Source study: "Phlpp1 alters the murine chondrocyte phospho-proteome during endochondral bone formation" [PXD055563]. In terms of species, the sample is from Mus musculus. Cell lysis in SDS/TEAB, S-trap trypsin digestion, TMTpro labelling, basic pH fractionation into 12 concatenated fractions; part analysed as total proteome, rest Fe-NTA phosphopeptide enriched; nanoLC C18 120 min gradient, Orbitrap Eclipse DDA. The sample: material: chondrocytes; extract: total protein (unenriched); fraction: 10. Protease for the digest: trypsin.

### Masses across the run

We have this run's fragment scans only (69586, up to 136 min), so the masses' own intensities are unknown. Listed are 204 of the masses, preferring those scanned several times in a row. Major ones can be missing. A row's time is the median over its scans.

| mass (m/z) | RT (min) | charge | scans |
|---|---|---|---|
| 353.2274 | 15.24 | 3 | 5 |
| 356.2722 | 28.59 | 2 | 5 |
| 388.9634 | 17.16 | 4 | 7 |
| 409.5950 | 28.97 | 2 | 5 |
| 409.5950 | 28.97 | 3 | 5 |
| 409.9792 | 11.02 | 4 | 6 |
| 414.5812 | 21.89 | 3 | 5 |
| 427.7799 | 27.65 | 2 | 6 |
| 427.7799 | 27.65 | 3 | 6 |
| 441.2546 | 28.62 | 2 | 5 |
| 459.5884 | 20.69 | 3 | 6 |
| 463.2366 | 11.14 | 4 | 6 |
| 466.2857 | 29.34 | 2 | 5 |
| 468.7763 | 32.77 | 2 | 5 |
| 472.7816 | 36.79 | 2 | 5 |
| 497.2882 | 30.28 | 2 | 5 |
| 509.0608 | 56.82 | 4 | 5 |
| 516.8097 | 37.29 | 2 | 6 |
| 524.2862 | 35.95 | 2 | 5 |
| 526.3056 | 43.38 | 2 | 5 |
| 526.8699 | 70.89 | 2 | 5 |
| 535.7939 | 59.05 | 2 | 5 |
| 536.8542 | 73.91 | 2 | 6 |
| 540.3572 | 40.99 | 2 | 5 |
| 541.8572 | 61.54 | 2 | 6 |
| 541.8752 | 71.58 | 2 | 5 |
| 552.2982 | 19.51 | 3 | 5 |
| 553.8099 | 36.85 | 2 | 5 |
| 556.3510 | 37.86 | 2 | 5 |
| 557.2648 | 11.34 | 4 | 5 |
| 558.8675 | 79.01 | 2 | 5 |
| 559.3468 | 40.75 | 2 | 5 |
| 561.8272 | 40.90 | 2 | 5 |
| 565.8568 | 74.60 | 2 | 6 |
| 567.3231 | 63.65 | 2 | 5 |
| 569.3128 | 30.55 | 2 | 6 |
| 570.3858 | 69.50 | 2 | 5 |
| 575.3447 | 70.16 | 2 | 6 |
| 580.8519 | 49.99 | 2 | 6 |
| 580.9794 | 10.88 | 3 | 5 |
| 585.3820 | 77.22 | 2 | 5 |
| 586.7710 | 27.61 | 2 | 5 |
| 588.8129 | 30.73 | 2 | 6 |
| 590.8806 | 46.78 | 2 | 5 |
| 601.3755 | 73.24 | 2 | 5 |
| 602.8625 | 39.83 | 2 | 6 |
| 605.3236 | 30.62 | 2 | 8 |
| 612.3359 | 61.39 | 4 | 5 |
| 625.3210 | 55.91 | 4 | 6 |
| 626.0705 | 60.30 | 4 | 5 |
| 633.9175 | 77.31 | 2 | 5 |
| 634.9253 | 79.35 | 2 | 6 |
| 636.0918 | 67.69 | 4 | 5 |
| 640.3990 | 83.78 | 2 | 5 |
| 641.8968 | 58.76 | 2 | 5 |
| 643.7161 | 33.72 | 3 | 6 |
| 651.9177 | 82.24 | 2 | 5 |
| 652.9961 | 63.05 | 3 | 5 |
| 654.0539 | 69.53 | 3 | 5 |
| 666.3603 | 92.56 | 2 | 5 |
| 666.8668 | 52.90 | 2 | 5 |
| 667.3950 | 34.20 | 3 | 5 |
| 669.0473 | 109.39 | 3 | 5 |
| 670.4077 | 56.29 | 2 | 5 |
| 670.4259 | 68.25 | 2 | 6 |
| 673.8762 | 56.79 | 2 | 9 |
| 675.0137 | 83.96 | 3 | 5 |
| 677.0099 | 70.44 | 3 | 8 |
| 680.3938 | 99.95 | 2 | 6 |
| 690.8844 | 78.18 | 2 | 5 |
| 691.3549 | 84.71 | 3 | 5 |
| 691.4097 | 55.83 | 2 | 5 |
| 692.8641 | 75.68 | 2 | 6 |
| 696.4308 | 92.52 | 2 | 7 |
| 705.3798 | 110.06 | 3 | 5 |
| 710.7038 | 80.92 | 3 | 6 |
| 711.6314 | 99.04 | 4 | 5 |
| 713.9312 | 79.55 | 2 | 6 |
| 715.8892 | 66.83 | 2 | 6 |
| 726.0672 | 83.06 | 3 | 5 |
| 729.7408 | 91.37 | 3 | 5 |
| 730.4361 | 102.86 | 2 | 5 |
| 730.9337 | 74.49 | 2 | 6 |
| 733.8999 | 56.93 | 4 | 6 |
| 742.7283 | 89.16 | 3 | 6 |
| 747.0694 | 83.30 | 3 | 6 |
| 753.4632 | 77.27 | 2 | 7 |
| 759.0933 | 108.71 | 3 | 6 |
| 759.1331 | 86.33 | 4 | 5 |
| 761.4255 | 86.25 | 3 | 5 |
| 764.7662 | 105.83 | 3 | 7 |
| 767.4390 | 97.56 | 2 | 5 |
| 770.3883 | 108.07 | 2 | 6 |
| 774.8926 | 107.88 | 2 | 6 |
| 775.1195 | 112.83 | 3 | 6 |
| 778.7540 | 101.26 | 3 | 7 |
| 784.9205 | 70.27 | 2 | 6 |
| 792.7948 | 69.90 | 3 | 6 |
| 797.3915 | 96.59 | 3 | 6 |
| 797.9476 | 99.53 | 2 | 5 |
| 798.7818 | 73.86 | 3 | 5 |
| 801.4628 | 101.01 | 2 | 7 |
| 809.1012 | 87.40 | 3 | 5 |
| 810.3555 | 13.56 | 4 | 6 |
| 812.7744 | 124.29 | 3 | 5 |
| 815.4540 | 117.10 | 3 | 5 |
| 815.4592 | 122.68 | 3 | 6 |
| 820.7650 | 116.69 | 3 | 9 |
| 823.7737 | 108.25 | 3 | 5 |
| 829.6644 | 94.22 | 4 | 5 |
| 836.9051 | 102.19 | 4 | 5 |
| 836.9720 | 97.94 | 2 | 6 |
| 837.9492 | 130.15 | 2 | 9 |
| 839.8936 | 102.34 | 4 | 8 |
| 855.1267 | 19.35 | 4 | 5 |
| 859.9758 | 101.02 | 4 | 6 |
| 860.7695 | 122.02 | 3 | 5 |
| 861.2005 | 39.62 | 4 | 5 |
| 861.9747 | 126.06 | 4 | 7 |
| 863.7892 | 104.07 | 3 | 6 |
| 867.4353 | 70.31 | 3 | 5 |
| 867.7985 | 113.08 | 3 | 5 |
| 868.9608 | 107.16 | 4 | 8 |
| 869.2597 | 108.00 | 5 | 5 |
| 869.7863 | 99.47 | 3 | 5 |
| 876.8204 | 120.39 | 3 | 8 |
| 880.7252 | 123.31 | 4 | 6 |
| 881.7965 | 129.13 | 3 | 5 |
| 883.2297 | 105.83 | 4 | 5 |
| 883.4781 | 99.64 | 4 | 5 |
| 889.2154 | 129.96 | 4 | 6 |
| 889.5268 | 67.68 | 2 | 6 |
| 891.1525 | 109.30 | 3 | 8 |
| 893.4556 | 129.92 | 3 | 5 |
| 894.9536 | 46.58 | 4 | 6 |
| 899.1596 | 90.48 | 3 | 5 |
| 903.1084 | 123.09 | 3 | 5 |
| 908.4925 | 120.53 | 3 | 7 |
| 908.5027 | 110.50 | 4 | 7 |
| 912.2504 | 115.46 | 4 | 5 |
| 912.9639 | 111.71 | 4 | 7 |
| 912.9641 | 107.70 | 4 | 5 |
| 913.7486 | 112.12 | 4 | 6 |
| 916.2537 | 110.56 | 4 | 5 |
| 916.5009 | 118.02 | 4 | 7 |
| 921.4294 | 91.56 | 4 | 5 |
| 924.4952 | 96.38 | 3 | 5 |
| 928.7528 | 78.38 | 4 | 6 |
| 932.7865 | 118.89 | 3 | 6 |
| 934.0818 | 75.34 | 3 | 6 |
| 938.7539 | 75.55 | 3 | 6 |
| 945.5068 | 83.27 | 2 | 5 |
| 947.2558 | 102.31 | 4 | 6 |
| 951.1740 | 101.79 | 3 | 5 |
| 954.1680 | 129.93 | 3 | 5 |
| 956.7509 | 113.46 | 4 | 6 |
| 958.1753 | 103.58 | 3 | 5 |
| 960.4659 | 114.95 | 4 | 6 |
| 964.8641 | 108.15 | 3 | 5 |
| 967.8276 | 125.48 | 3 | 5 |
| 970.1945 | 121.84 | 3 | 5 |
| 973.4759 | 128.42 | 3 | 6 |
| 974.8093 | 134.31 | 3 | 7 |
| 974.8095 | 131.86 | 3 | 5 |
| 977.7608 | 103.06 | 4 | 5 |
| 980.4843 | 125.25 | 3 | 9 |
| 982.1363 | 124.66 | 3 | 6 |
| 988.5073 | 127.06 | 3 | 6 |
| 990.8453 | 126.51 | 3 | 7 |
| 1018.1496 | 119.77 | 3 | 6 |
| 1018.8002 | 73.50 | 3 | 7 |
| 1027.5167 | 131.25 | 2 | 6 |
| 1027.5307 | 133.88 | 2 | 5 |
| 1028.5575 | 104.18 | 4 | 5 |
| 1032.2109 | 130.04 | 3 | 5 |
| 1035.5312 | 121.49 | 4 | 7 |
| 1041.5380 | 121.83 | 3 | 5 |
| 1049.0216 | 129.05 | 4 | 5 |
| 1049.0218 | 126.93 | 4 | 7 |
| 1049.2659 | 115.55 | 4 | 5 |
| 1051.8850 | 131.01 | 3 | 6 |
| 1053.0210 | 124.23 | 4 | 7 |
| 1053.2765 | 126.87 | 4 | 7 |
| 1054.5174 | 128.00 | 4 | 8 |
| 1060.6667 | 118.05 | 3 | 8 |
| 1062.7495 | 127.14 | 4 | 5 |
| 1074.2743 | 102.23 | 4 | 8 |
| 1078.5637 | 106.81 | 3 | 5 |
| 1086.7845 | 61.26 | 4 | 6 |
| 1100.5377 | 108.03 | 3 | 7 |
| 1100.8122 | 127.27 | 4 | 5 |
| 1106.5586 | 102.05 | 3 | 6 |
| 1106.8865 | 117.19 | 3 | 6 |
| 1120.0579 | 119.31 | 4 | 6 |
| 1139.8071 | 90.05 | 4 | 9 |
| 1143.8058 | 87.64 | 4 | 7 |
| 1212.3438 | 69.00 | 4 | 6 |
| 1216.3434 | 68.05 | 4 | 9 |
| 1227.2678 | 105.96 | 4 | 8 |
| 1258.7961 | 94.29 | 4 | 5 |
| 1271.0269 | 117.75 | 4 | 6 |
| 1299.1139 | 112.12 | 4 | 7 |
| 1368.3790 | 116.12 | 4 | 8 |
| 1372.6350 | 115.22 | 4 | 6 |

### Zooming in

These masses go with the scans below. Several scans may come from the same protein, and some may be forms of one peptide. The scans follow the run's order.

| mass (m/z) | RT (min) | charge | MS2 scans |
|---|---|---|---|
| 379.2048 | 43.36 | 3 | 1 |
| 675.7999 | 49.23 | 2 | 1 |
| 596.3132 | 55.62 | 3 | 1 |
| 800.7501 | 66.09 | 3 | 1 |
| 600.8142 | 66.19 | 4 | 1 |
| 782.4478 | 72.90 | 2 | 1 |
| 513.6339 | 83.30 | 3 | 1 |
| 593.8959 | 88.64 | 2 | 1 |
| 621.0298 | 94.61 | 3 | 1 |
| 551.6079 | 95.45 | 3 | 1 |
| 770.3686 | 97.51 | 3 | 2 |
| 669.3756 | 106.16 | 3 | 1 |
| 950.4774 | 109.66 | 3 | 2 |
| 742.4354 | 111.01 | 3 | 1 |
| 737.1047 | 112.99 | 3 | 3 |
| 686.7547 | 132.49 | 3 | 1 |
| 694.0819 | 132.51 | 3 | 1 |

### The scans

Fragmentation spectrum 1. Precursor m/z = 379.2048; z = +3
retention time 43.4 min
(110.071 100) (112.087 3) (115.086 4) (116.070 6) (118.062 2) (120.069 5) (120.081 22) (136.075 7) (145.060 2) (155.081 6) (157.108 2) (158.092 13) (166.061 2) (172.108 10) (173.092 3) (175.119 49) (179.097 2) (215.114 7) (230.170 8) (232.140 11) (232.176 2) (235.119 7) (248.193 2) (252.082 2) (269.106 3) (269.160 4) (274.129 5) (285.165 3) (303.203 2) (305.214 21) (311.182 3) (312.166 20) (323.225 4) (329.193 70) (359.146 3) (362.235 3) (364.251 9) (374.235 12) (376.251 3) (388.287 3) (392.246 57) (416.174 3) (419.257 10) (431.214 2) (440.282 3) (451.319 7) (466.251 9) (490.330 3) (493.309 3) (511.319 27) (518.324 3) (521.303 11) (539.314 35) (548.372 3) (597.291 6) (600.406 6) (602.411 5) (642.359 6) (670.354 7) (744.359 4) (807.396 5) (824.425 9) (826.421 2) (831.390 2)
Fragment annotation:
175.119 y1 +R
232.140 y2 +G
329.193 y3 +P
466.251 y4 +H
597.291 y5 +M
744.359 y6 +F
392.246 b1 +[TMTpro]-S
539.314 b2 +F
670.354 b3 +M
157.108 y1-H2O
158.092 y1-NH3
215.114 y2-NH3
311.182 y3-H2O
312.166 y3-NH3
521.303 b2-H2O
364.251 a1
511.319 a2
642.359 a3
155.081 int PG
235.119 int HP
269.106 int MH
416.174 int FMH
110.071 immonium H
112.087 immonium R-NH3
120.081 immonium F
305.214 intact tag
Rank 1: [TMTpro]-SFMHPGR (confidence 0.99)

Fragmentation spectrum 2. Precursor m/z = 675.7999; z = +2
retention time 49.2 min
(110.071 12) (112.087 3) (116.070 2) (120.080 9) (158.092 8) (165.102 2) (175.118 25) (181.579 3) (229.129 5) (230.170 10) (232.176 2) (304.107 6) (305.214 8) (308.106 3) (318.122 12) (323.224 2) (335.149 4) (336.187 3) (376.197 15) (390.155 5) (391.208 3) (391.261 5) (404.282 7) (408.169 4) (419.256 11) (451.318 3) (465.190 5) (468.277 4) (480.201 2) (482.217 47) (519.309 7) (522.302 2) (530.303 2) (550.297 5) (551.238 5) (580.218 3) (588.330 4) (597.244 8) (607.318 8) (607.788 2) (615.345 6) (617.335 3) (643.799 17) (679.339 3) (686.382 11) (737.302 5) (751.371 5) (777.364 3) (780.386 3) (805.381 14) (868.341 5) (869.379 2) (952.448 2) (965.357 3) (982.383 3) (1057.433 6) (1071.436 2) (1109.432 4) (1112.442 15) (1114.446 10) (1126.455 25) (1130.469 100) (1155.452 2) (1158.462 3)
Fragment annotation:
175.118 y1 +R
335.149 y2 +C[Carbamidomethyl]
482.217 y3 +F
597.244 y4 +D
419.256 b1 +[TMTpro]-N
550.297 b2 +M
607.318 b3 +G
869.379 b5 +M[Oxidation]D
158.092 y1-NH3
318.122 y2-NH3
465.190 y3-NH3
580.218 y4-NH3
737.302 y6-CH4SO
868.341 y7-CH4SO
805.381 b5-CH4SO
952.448 b6-CH4SO
1158.462 b7-H2O
391.261 a1
522.302 a2
643.799 parent-CH4SO²⁺
112.087 immonium R-NH3
120.080 immonium F
305.214 intact tag
Rank 1: [TMTpro]-NMGM[Oxidation]DFC[Carbamidomethyl]R (confidence 0.99)

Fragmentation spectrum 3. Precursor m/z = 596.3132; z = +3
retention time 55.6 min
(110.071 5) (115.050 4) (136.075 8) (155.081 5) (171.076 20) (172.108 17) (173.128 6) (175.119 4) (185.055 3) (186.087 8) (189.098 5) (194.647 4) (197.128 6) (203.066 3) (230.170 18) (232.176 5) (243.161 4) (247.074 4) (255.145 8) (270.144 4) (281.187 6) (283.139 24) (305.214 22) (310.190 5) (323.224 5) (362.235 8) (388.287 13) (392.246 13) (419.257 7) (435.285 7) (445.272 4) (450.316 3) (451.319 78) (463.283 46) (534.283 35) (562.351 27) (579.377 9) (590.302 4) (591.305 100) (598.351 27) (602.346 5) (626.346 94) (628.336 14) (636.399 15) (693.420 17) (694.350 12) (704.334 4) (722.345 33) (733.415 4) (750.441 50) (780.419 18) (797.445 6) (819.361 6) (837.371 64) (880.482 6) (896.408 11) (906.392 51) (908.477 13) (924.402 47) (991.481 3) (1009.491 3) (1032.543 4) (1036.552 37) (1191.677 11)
Fragment annotation:
451.319 y1 +K[TMTpro]
579.377 y2 +Q
636.399 y3 +G
693.420 y4 +G
750.441 y5 +G
362.235 b1 +[TMTpro]-G
419.257 b2 +G
534.283 b3 +D
591.305 b4 +G
722.345 b5 +M
837.371 b6 +N[Deamidated]
924.402 b7 +S
562.351 y2-NH3
310.190 y3-NH3²⁺
733.415 y5-NH3
704.334 b5-H2O
819.361 b6-H2O
906.392 b7-H2O
694.350 a5
896.408 a7
115.050 int GG
185.055 int N[Deamidated]S-H2O
186.087 int GQ
203.066 int N[Deamidated]S
247.074 int MN[Deamidated]
305.214 intact tag
Rank 1: [TMTpro]-GGDGMN[Deamidated]SIGGGQK[TMTpro] (confidence 0.99)

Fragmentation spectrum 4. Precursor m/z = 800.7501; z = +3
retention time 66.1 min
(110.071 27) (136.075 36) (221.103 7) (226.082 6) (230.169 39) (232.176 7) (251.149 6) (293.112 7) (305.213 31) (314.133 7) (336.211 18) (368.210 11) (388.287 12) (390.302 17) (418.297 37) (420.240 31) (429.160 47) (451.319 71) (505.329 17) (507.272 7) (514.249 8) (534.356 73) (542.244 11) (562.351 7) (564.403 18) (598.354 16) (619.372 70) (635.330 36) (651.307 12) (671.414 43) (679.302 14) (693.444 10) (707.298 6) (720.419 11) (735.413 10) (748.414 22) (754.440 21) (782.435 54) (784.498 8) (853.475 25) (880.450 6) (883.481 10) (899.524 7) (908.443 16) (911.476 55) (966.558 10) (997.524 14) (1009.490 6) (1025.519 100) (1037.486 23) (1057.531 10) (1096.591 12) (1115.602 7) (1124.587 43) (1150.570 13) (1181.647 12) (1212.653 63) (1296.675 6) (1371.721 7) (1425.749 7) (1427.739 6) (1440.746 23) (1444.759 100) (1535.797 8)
Fragment annotation:
451.319 y1 +K[TMTpro]
598.354 y2 +M[Oxidation]
735.413 y3 +H
368.210 y3²⁺
418.297 b1 +[TMTpro]-I
505.329 b2 +S
562.351 b3 +G
619.372 b4 +G
782.435 b5 +Y
911.476 b6 +E
1025.519 b7 +N
1124.587 b8 +V
671.414 y3-CH4SO
336.211 y3-CH4SO²⁺
784.498 y4-CH4SO
899.524 y5-CH4SO
1115.602 y7-CH4SO
1212.653 y8-CH4SO
390.302 a1
534.356 a3
754.440 a5
883.481 a6
997.524 a7
1096.591 a8
251.149 int IH
293.112 int YE
314.133 int PTD
429.160 int PTDD
542.244 int PTDDI
679.302 int PTDDIH
110.071 immonium H
136.075 immonium Y
305.213 intact tag
Rank 1: [TMTpro]-ISGGYENVPTDDIHM[Oxidation]K[TMTpro] (confidence 0.99)
Likely co-fragmented peptide: [TMTpro]-DSQIC[Carbamidomethyl]ELK[TMTpro] [z=2] - b2 507.272, y2 564.403, b3 635.330, y3 693.444, b4 748.414, y4 853.475, b5 908.443, y5 966.558, b6 1037.486, b7 1150.570, y7 1181.647

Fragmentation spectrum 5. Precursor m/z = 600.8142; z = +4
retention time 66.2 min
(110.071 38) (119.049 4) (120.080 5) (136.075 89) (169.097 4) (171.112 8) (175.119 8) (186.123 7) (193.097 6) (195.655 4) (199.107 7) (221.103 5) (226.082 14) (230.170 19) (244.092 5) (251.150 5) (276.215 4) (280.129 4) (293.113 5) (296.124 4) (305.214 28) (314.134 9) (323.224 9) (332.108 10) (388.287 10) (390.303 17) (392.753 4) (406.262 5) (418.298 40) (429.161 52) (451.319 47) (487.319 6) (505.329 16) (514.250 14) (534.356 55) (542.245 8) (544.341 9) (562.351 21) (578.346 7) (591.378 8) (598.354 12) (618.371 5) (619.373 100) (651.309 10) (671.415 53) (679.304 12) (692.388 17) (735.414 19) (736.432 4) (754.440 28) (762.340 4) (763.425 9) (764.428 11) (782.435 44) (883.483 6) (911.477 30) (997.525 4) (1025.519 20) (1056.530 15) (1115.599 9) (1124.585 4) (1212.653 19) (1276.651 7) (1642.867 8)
Same neutral mass as scan 4, at another charge and at about the same time. Recurring here: scan 4's b4, b5, b6, b7, b8, y1, y2 and y3.
Fragment annotation:
451.319 y1 +K[TMTpro]
598.354 y2 +M[Oxidation]
735.414 y3 +H
1276.651 y8
418.298 b1 +[TMTpro]-I
505.329 b2 +S
562.351 b3 +G
619.373 b4 +G
782.435 b5 +Y
911.477 b6 +E
1025.519 b7 +N
1124.585 b8 +V
671.415 y3-CH4SO
1115.599 y7-CH4SO
1212.653 y8-CH4SO
487.319 b2-H2O
544.341 b3-H2O
764.428 b5-H2O
390.303 a1
534.356 a3
591.378 a4
754.440 a5
883.483 a6
997.525 a7
171.112 int PT-CO
199.107 int PT
226.082 int EN-H2O
244.092 int EN
251.150 int IH
293.113 int YE
296.124 int PTD-H2O
314.134 int PTD
332.108 int TDD
429.161 int PTDD
542.245 int PTDDI
679.304 int PTDDIH
110.071 immonium H
136.075 immonium Y
305.214 intact tag
Rank 1: [TMTpro]-ISGGYENVPTDDIHM[Oxidation]K[TMTpro] (confidence 0.99)

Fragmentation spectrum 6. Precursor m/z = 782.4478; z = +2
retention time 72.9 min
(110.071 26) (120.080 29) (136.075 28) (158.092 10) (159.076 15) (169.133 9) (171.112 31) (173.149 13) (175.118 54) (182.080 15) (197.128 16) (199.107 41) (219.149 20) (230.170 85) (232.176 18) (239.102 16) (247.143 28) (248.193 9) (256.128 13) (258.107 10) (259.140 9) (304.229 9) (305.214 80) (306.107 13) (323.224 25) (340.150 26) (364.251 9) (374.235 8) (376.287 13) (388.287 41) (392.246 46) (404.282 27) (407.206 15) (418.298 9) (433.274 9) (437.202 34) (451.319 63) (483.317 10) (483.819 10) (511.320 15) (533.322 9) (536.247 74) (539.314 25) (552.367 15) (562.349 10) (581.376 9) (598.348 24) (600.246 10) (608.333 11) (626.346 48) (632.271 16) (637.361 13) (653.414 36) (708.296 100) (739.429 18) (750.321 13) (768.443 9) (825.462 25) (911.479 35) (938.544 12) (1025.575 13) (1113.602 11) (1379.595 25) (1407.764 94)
Fragment annotation:
451.319 y1 +K[TMTpro]
552.367 y2 +T
653.414 y3 +T
768.443 y4 +D
825.462 y5 +G
938.544 y6 +I
1025.575 y7 +S
392.246 b1 +[TMTpro]-S
539.314 b2 +F
626.346 b3 +S
739.429 b4 +I
911.479 b6 +GD
608.333 b3-H2O
364.251 a1
511.320 a2
598.348 a3
120.080 immonium F
305.214 intact tag
Rank 1: [TMTpro]-SFSIGDTTK[TMTpro] (confidence 0.99)

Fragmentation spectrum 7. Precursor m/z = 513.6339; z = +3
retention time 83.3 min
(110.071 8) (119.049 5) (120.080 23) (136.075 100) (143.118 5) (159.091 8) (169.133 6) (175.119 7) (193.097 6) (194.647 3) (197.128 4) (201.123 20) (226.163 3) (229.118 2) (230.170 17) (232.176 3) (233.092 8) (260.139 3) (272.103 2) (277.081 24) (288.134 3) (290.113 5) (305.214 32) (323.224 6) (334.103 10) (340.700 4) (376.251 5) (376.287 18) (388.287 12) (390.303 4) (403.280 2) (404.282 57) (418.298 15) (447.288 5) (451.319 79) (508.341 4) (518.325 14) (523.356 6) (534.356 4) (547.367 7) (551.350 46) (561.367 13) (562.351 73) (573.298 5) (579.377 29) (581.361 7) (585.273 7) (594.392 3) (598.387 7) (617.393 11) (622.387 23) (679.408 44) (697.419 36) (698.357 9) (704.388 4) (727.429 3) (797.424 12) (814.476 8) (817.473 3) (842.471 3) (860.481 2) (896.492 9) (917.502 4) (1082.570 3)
Fragment annotation:
451.319 y1 +K[TMTpro]
226.163 y1²⁺
534.356 y2 +T[Dehydrated]
697.419 y3 +Y
860.481 y4 +Y
917.502 y5 +G
404.282 b1 +[TMTpro]-V
551.350 b2 +F
622.387 b3 +A
679.408 b4 +G
842.471 b5 +Y
340.700 y3-NH3²⁺
376.287 a1
523.356 a2
594.392 a3
814.476 a5
120.080 immonium F
136.075 immonium Y
305.214 intact tag
Rank 1: [TMTpro]-VFAGYYT[Dehydrated]K[TMTpro] (confidence 0.90)

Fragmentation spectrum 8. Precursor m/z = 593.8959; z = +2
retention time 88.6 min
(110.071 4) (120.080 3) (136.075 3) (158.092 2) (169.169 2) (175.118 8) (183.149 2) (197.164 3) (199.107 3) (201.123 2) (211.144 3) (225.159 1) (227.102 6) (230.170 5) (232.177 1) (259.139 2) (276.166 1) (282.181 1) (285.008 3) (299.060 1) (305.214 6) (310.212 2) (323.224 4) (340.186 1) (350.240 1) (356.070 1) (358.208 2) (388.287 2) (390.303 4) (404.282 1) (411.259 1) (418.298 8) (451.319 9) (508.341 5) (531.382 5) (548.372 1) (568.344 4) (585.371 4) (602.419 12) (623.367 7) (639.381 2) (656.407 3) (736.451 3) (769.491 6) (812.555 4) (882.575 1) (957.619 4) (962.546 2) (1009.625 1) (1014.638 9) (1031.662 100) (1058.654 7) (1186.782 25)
Fragment annotation:
175.118 y1 +R
276.166 y2 +T
585.371 y5 +PLV
656.407 y6 +A
769.491 y7 +I
418.298 b1 +[TMTpro]-I
531.382 b2 +I
602.419 b3 +A
812.555 b5 +PL
158.092 y1-NH3
259.139 y2-NH3
358.208 y3-NH3
568.344 y5-NH3
639.381 y6-NH3
390.303 a1
1186.782 parent
282.181 int IAP
310.212 int PLV
411.259 int PLVT
305.214 intact tag
Rank 1: [TMTpro]-IIAPLVTR (confidence 0.99)

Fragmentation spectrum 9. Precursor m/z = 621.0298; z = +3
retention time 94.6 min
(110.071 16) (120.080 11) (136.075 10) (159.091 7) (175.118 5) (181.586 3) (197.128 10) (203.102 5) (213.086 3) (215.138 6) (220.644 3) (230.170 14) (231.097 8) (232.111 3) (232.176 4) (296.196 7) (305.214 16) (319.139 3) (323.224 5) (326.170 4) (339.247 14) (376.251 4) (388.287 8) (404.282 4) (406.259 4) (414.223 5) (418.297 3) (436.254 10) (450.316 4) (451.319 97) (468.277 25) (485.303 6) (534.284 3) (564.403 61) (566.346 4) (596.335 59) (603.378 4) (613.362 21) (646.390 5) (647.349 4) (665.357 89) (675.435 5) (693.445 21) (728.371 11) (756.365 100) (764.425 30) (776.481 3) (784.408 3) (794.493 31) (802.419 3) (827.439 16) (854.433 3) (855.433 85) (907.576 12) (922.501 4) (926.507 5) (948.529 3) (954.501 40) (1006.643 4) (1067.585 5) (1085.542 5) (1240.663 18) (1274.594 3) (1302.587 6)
Fragment annotation:
451.319 y1 +K[TMTpro]
564.403 y2 +I
693.445 y3 +E
794.493 y4 +T
907.576 y5 +L
1006.643 y6 +V
468.277 b1 +[TMTpro]-Y
596.335 b2 +Q
756.365 b3 +C[Carbamidomethyl]
855.433 b4 +V
954.501 b5 +V
1067.585 b6 +L
675.435 y3-H2O
776.481 y4-H2O
728.371 a3
827.439 a4
926.507 a5
197.128 int LT-H2O
203.102 int TE-CO
213.086 int TE-H2O
215.138 int LT
231.097 int TE
136.075 immonium Y
305.214 intact tag
Rank 1: [TMTpro]-YQC[Carbamidomethyl]VVLTEIK[TMTpro] (confidence 0.99)

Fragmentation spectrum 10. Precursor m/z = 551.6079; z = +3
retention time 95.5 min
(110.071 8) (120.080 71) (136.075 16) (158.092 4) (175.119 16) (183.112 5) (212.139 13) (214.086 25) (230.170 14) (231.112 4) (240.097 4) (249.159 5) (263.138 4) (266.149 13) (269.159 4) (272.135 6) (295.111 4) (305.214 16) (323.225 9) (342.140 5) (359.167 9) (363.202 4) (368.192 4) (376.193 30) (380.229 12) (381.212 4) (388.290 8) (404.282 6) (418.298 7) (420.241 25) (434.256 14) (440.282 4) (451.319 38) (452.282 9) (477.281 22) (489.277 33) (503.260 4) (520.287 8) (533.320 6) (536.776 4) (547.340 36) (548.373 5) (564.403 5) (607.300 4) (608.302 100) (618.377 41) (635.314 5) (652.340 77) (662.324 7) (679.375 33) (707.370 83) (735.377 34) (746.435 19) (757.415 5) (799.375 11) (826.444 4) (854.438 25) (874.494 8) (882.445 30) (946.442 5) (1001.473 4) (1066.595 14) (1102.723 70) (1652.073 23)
Fragment annotation:
175.119 y1 +R
376.193 y3 +SN
489.277 y4 +I
652.340 y5 +Y
799.375 y6 +M[Oxidation]
946.442 y7 +F
420.241 b1 +[TMTpro]-D
608.302 b3 +MG
707.370 b4 +V
854.438 b5 +F
1001.473 b6 +M[Oxidation]
158.092 y1-NH3
272.135 y2-NH3
359.167 y3-NH3
635.314 y5-NH3
735.377 y6-CH4SO
882.445 y7-CH4SO
679.375 a4
826.444 a5
295.111 int FM[Oxidation]
120.080 immonium F
136.075 immonium Y
305.214 intact tag
Rank 1: [TMTpro]-DMGVFM[Oxidation]YISNR (confidence 0.99)

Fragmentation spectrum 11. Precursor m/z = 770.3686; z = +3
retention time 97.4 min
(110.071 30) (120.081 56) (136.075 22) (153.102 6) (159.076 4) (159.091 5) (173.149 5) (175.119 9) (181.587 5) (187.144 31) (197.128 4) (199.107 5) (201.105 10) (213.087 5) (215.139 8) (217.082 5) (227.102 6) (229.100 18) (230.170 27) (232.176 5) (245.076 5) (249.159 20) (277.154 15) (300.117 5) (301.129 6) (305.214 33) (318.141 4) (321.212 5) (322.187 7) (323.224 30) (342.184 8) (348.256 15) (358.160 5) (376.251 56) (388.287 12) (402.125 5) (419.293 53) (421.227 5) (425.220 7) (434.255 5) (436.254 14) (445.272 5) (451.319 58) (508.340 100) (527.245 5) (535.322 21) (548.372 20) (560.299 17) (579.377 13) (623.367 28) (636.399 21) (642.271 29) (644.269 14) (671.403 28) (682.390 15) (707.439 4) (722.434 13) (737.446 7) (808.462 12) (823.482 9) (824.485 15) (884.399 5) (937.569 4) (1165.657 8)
Fragment annotation:
451.319 y1 +K[TMTpro]
508.340 y2 +G
671.403 y3 +Y
808.462 y4 +H
376.251 b1 +[TMTpro]-A
527.245 b2 +C[Trioxidation]
642.271 b3 +D
884.399 b5 +EL
348.256 a1
358.160 int DEL
110.071 immonium H
136.075 immonium Y
305.214 intact tag
Rank 1: [TMTpro]-AC[Trioxidation]DELVEEMEHYGK[TMTpro] (confidence 0.90)

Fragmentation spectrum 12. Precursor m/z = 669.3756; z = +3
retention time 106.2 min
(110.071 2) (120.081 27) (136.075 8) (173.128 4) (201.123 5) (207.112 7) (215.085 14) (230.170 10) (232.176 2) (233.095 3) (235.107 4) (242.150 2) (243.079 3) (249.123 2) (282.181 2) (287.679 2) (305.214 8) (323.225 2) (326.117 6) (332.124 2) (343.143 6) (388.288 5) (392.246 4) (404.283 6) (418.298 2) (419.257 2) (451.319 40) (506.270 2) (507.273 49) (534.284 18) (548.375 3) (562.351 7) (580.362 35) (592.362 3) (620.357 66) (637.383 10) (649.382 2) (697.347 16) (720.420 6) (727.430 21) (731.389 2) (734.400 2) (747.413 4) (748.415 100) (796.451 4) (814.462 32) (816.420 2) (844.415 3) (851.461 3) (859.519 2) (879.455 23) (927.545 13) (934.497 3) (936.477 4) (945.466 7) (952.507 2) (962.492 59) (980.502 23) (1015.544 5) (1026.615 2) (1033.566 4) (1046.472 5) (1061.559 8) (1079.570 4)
Fragment annotation:
451.319 y1 +K[TMTpro]
580.362 y2 +E
727.430 y3 +F
814.462 y4 +S
927.545 y5 +L
1026.615 y6 +V
392.246 b1 +[TMTpro]-S
507.273 b2 +D
620.357 b3 +L
748.415 b4 +Q
879.455 b5 +M
980.502 b6 +T
1079.570 b7 +V
562.351 y2-H2O
796.451 y4-H2O
731.389 b4-NH3
962.492 b6-H2O
1061.559 b7-H2O
592.362 a3
720.420 a4
851.461 a5
952.507 a6
173.128 int TV-CO
201.123 int TV
207.112 int SF-CO
215.085 int MT-H2O
233.095 int MT
235.107 int SF
242.150 int LQ
120.081 immonium F
305.214 intact tag
Rank 1: [TMTpro]-SDLQMTVLSFEK[TMTpro] (confidence 0.99)

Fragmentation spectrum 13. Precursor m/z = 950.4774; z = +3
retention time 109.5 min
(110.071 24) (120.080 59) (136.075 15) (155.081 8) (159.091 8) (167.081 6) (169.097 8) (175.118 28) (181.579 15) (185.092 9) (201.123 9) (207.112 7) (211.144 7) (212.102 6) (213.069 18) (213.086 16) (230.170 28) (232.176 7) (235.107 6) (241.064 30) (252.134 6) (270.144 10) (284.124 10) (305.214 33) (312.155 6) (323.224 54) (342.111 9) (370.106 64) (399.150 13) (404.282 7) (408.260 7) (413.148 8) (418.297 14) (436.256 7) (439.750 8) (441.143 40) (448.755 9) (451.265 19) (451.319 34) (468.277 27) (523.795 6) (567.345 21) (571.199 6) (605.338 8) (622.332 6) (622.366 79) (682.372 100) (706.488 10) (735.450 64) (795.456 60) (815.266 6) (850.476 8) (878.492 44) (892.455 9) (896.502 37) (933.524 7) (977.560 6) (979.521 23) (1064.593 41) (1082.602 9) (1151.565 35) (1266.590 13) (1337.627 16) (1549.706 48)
Fragment annotation:
175.118 y1 +R
622.366 y6
735.450 y7 +L
850.476 y8 +D
979.521 y9 +E
1151.565 y11 +GD
1266.590 y12 +D
1337.627 y13 +A
1549.706 y15 +PD
468.277 b1 +[TMTpro]-Y
567.345 b2 +V
682.372 b3 +D
795.456 b4 +L
896.502 b5 +T
1082.602 b7 +VS
451.265 y4-NH3
605.338 y6-NH3
878.492 b5-H2O
977.560 b6-H2O
1064.593 b7-H2O
155.081 int PG
169.097 int AP
185.092 int PD-CO
201.123 int TV
207.112 int SF-CO
211.144 int LP
213.086 int PD
235.107 int SF
252.134 int PGP
284.124 int APD
399.150 int PDAD
571.199 int PDADGD
120.080 immonium F
136.075 immonium Y
305.214 intact tag
Rank 1: [TMTpro]-YVDLTVSFAPDADGDEDLPGPPVR (confidence 0.99)

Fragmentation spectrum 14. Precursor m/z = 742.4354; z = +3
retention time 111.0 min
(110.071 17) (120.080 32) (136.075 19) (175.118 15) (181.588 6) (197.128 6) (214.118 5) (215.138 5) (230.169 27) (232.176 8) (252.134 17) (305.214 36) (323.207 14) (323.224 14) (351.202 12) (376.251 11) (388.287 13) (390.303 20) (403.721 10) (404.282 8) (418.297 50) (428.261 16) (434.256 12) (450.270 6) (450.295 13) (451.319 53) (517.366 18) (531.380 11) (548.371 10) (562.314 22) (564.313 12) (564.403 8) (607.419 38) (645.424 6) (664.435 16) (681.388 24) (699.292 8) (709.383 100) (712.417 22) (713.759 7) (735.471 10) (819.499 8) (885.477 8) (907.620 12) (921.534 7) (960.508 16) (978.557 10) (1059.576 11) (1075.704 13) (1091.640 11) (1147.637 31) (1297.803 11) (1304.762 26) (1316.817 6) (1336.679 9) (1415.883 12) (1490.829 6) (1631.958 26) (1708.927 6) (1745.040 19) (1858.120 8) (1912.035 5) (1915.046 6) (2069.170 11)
Fragment annotation:
175.118 y1 +R
607.419 y2 +K[TMTpro]
819.499 y4 +PD
1304.762 y8
1490.829 y10 +AD
1708.927 y12 +FA
418.297 b1 +[TMTpro]-I
517.366 b2 +V
664.435 b3 +F
735.471 b4 +A
921.534 b6 +AD
978.557 b7 +G
1091.640 b8 +L
390.303 a1
120.080 immonium F
305.214 intact tag
Rank 1: [TMTpro]-IVFAADGLLW[Oxidation]PDK[TMTpro]R (confidence 0.70)

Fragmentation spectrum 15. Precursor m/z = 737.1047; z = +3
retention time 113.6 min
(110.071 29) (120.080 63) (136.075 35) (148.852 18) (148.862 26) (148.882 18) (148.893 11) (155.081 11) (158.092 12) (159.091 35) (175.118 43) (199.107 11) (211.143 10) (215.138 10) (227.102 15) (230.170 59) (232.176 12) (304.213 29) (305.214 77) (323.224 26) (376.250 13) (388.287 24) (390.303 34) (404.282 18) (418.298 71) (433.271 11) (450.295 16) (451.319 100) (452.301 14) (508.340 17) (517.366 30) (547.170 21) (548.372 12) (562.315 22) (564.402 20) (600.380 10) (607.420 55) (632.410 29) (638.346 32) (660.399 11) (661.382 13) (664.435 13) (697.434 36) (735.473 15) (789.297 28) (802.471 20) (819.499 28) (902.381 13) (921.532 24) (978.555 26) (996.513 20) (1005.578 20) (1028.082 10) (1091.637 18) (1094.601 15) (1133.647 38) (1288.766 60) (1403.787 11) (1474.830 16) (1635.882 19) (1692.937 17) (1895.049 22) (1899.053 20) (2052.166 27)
Fragment annotation:
175.118 y1 +R
607.420 y2 +K[TMTpro]
304.213 y2²⁺
819.499 y4 +PD
1005.578 y5 +W
1288.766 y8 +GLL
1403.787 y9 +D
1474.830 y10 +A
1692.937 y12 +FA
418.298 b1 +[TMTpro]-I
517.366 b2 +V
664.435 b3 +F
735.473 b4 +A
921.532 b6 +AD
978.555 b7 +G
1091.637 b8 +L
158.092 y1-NH3
802.471 y4-NH3
390.303 a1
120.080 immonium F
159.091 immonium W
305.214 intact tag
Rank 1: [TMTpro]-IVFAADGLLWPDK[TMTpro]R (confidence 0.99)

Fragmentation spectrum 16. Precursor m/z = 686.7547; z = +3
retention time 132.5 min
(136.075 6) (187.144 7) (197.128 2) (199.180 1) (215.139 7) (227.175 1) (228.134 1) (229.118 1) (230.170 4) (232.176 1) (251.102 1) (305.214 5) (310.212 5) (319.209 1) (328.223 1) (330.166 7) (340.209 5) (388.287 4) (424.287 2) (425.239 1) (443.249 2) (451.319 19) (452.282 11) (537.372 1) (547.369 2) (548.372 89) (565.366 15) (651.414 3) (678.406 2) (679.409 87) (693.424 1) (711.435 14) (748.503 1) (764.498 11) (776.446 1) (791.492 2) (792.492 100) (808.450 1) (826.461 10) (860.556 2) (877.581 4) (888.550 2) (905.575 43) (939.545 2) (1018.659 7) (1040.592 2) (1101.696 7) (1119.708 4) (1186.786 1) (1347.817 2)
Fragment annotation:
451.319 y1 +K[TMTpro]
548.372 y2 +P
711.435 y3 +Y
826.461 y4 +D
939.545 y5 +L
1040.592 y6 +T
452.282 b1 +[TMTpro]-F
565.366 b2 +L
679.409 b3 +N
792.492 b4 +L
905.575 b5 +L
1018.659 b6 +L
1119.708 b7 +T
1347.817 b9 +LD
693.424 y3-H2O
808.450 y4-H2O
888.550 b5-NH3
1101.696 b7-H2O
424.287 a1
537.372 a2
651.414 a3
764.498 a4
877.581 a5
187.144 int LT-CO
197.128 int LT-H2O
199.180 int LL-CO
215.139 int LT
227.175 int LL
228.134 int LN
229.118 int LD
310.212 int LLT-H2O
328.223 int LLT
330.166 int TLD
443.249 int LTLD
136.075 immonium Y
305.214 intact tag
Rank 1: [TMTpro]-FLNLLLTLDYPK[TMTpro] (confidence 0.99)

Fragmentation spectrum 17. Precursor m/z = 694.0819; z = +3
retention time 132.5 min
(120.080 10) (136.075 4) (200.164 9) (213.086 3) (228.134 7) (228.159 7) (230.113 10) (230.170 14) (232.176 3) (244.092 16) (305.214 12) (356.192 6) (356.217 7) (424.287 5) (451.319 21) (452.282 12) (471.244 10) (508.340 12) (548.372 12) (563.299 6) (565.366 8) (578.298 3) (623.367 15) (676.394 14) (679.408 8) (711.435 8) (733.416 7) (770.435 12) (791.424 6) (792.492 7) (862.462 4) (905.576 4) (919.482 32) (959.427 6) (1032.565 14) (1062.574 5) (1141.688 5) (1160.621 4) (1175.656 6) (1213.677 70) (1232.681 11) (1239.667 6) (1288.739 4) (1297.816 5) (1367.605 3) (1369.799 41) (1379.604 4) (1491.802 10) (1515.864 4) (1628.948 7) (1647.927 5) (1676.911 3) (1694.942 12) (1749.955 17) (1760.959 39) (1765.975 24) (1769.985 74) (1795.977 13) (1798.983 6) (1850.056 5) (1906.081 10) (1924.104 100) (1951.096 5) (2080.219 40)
Compared with scan 16, this peptide measures about 21.98 Da heavier. The peaks in common include scan 16's b1, b2, b3, b4, b5, y1, y2 and y3. Shifted by that mass: scan 16's b9 to 1369.799, y6 to 1062.574.
Fragment annotation:
451.319 y1 +K[TMTpro]
548.372 y2 +P
711.435 y3 +Y
356.217 y3²⁺
1062.574 y6 +TLD[Cation:Na]
1175.656 y7 +L
1288.739 y8 +L
1515.864 y10 +NL
1628.948 y11 +L
452.282 b1 +[TMTpro]-F
565.366 b2 +L
679.408 b3 +N
792.492 b4 +L
905.576 b5 +L
1369.799 b9
424.287 a1
2080.219 parent
120.080 immonium F
136.075 immonium Y
305.214 intact tag
Rank 1: [TMTpro]-FLNLLLTLDYPK[TMTpro] with a sodium ion in place of a proton (+21.982 Da); the site is not settled (confidence 0.90)

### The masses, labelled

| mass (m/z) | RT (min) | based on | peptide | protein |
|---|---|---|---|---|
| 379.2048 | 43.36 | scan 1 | [TMTpro]-SFMHPGR | Plod2 |
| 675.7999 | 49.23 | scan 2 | [TMTpro]-NMGM[Oxidation]DFC[Carbamidomethyl]R | Plod2 |
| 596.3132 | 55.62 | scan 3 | [TMTpro]-GGDGMN[Deamidated]SIGGGQK[TMTpro] | Plod2 |
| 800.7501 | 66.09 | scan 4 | [TMTpro]-ISGGYENVPTDDIHM[Oxidation]K[TMTpro] | Plod2 |
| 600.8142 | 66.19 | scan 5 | [TMTpro]-ISGGYENVPTDDIHM[Oxidation]K[TMTpro] | Plod2 |
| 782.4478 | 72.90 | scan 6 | [TMTpro]-SFSIGDTTK[TMTpro] | Uba6 |
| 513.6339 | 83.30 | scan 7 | [TMTpro]-VFAGYYT[Dehydrated]K[TMTpro] | Plod2 |
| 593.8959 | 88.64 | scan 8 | [TMTpro]-IIAPLVTR | Plod2 |
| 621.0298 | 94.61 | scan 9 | [TMTpro]-YQC[Carbamidomethyl]VVLTEIK[TMTpro] | Uba6 |
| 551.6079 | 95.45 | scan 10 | [TMTpro]-DMGVFM[Oxidation]YISNR | Plod2 |
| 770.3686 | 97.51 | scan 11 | [TMTpro]-AC[Trioxidation]DELVEEMEHYGK[TMTpro] | Plod2 |
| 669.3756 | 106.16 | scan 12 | [TMTpro]-SDLQMTVLSFEK[TMTpro] | Uba6 |
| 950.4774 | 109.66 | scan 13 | [TMTpro]-YVDLTVSFAPDADGDEDLPGPPVR | Uba6 |
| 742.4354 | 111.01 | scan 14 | [TMTpro]-IVFAADGLLW[Oxidation]PDK[TMTpro]R (uncertain) | Plod2, if the peptide is right |
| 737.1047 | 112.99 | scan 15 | [TMTpro]-IVFAADGLLWPDK[TMTpro]R | Plod2 |
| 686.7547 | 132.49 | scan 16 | [TMTpro]-FLNLLLTLDYPK[TMTpro] | Plod2 |
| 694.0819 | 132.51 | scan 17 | [TMTpro]-FLNLLLTLDYPK[TMTpro] with a sodium ion in place of a proton (+21.982 Da) (unlocalised) | Plod2 |

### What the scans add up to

- Scans 1, 2, 3, 4, 5, 7, 8, 10, 11, 15, 16 and 17: 10 peptides of Procollagen-lysine,2-oxoglutarate 5-dioxygenase 2 (Plod2, Q9R0B9). These scans cover residues 77-89, 136-149, 314-325, 373-380, 413-420, 499-509, 575-588, 599-614, 637-644 and 707-713 of its 737 residues. Scan 14 may belong here too.
- Scans 6, 9, 12 and 13: 4 peptides of Ubiquitin-like modifier-activating enzyme 6 (Uba6, Q8C7R4). These scans cover residues 154-163, 270-278, 840-851 and 1021-1044 of its 1053 residues.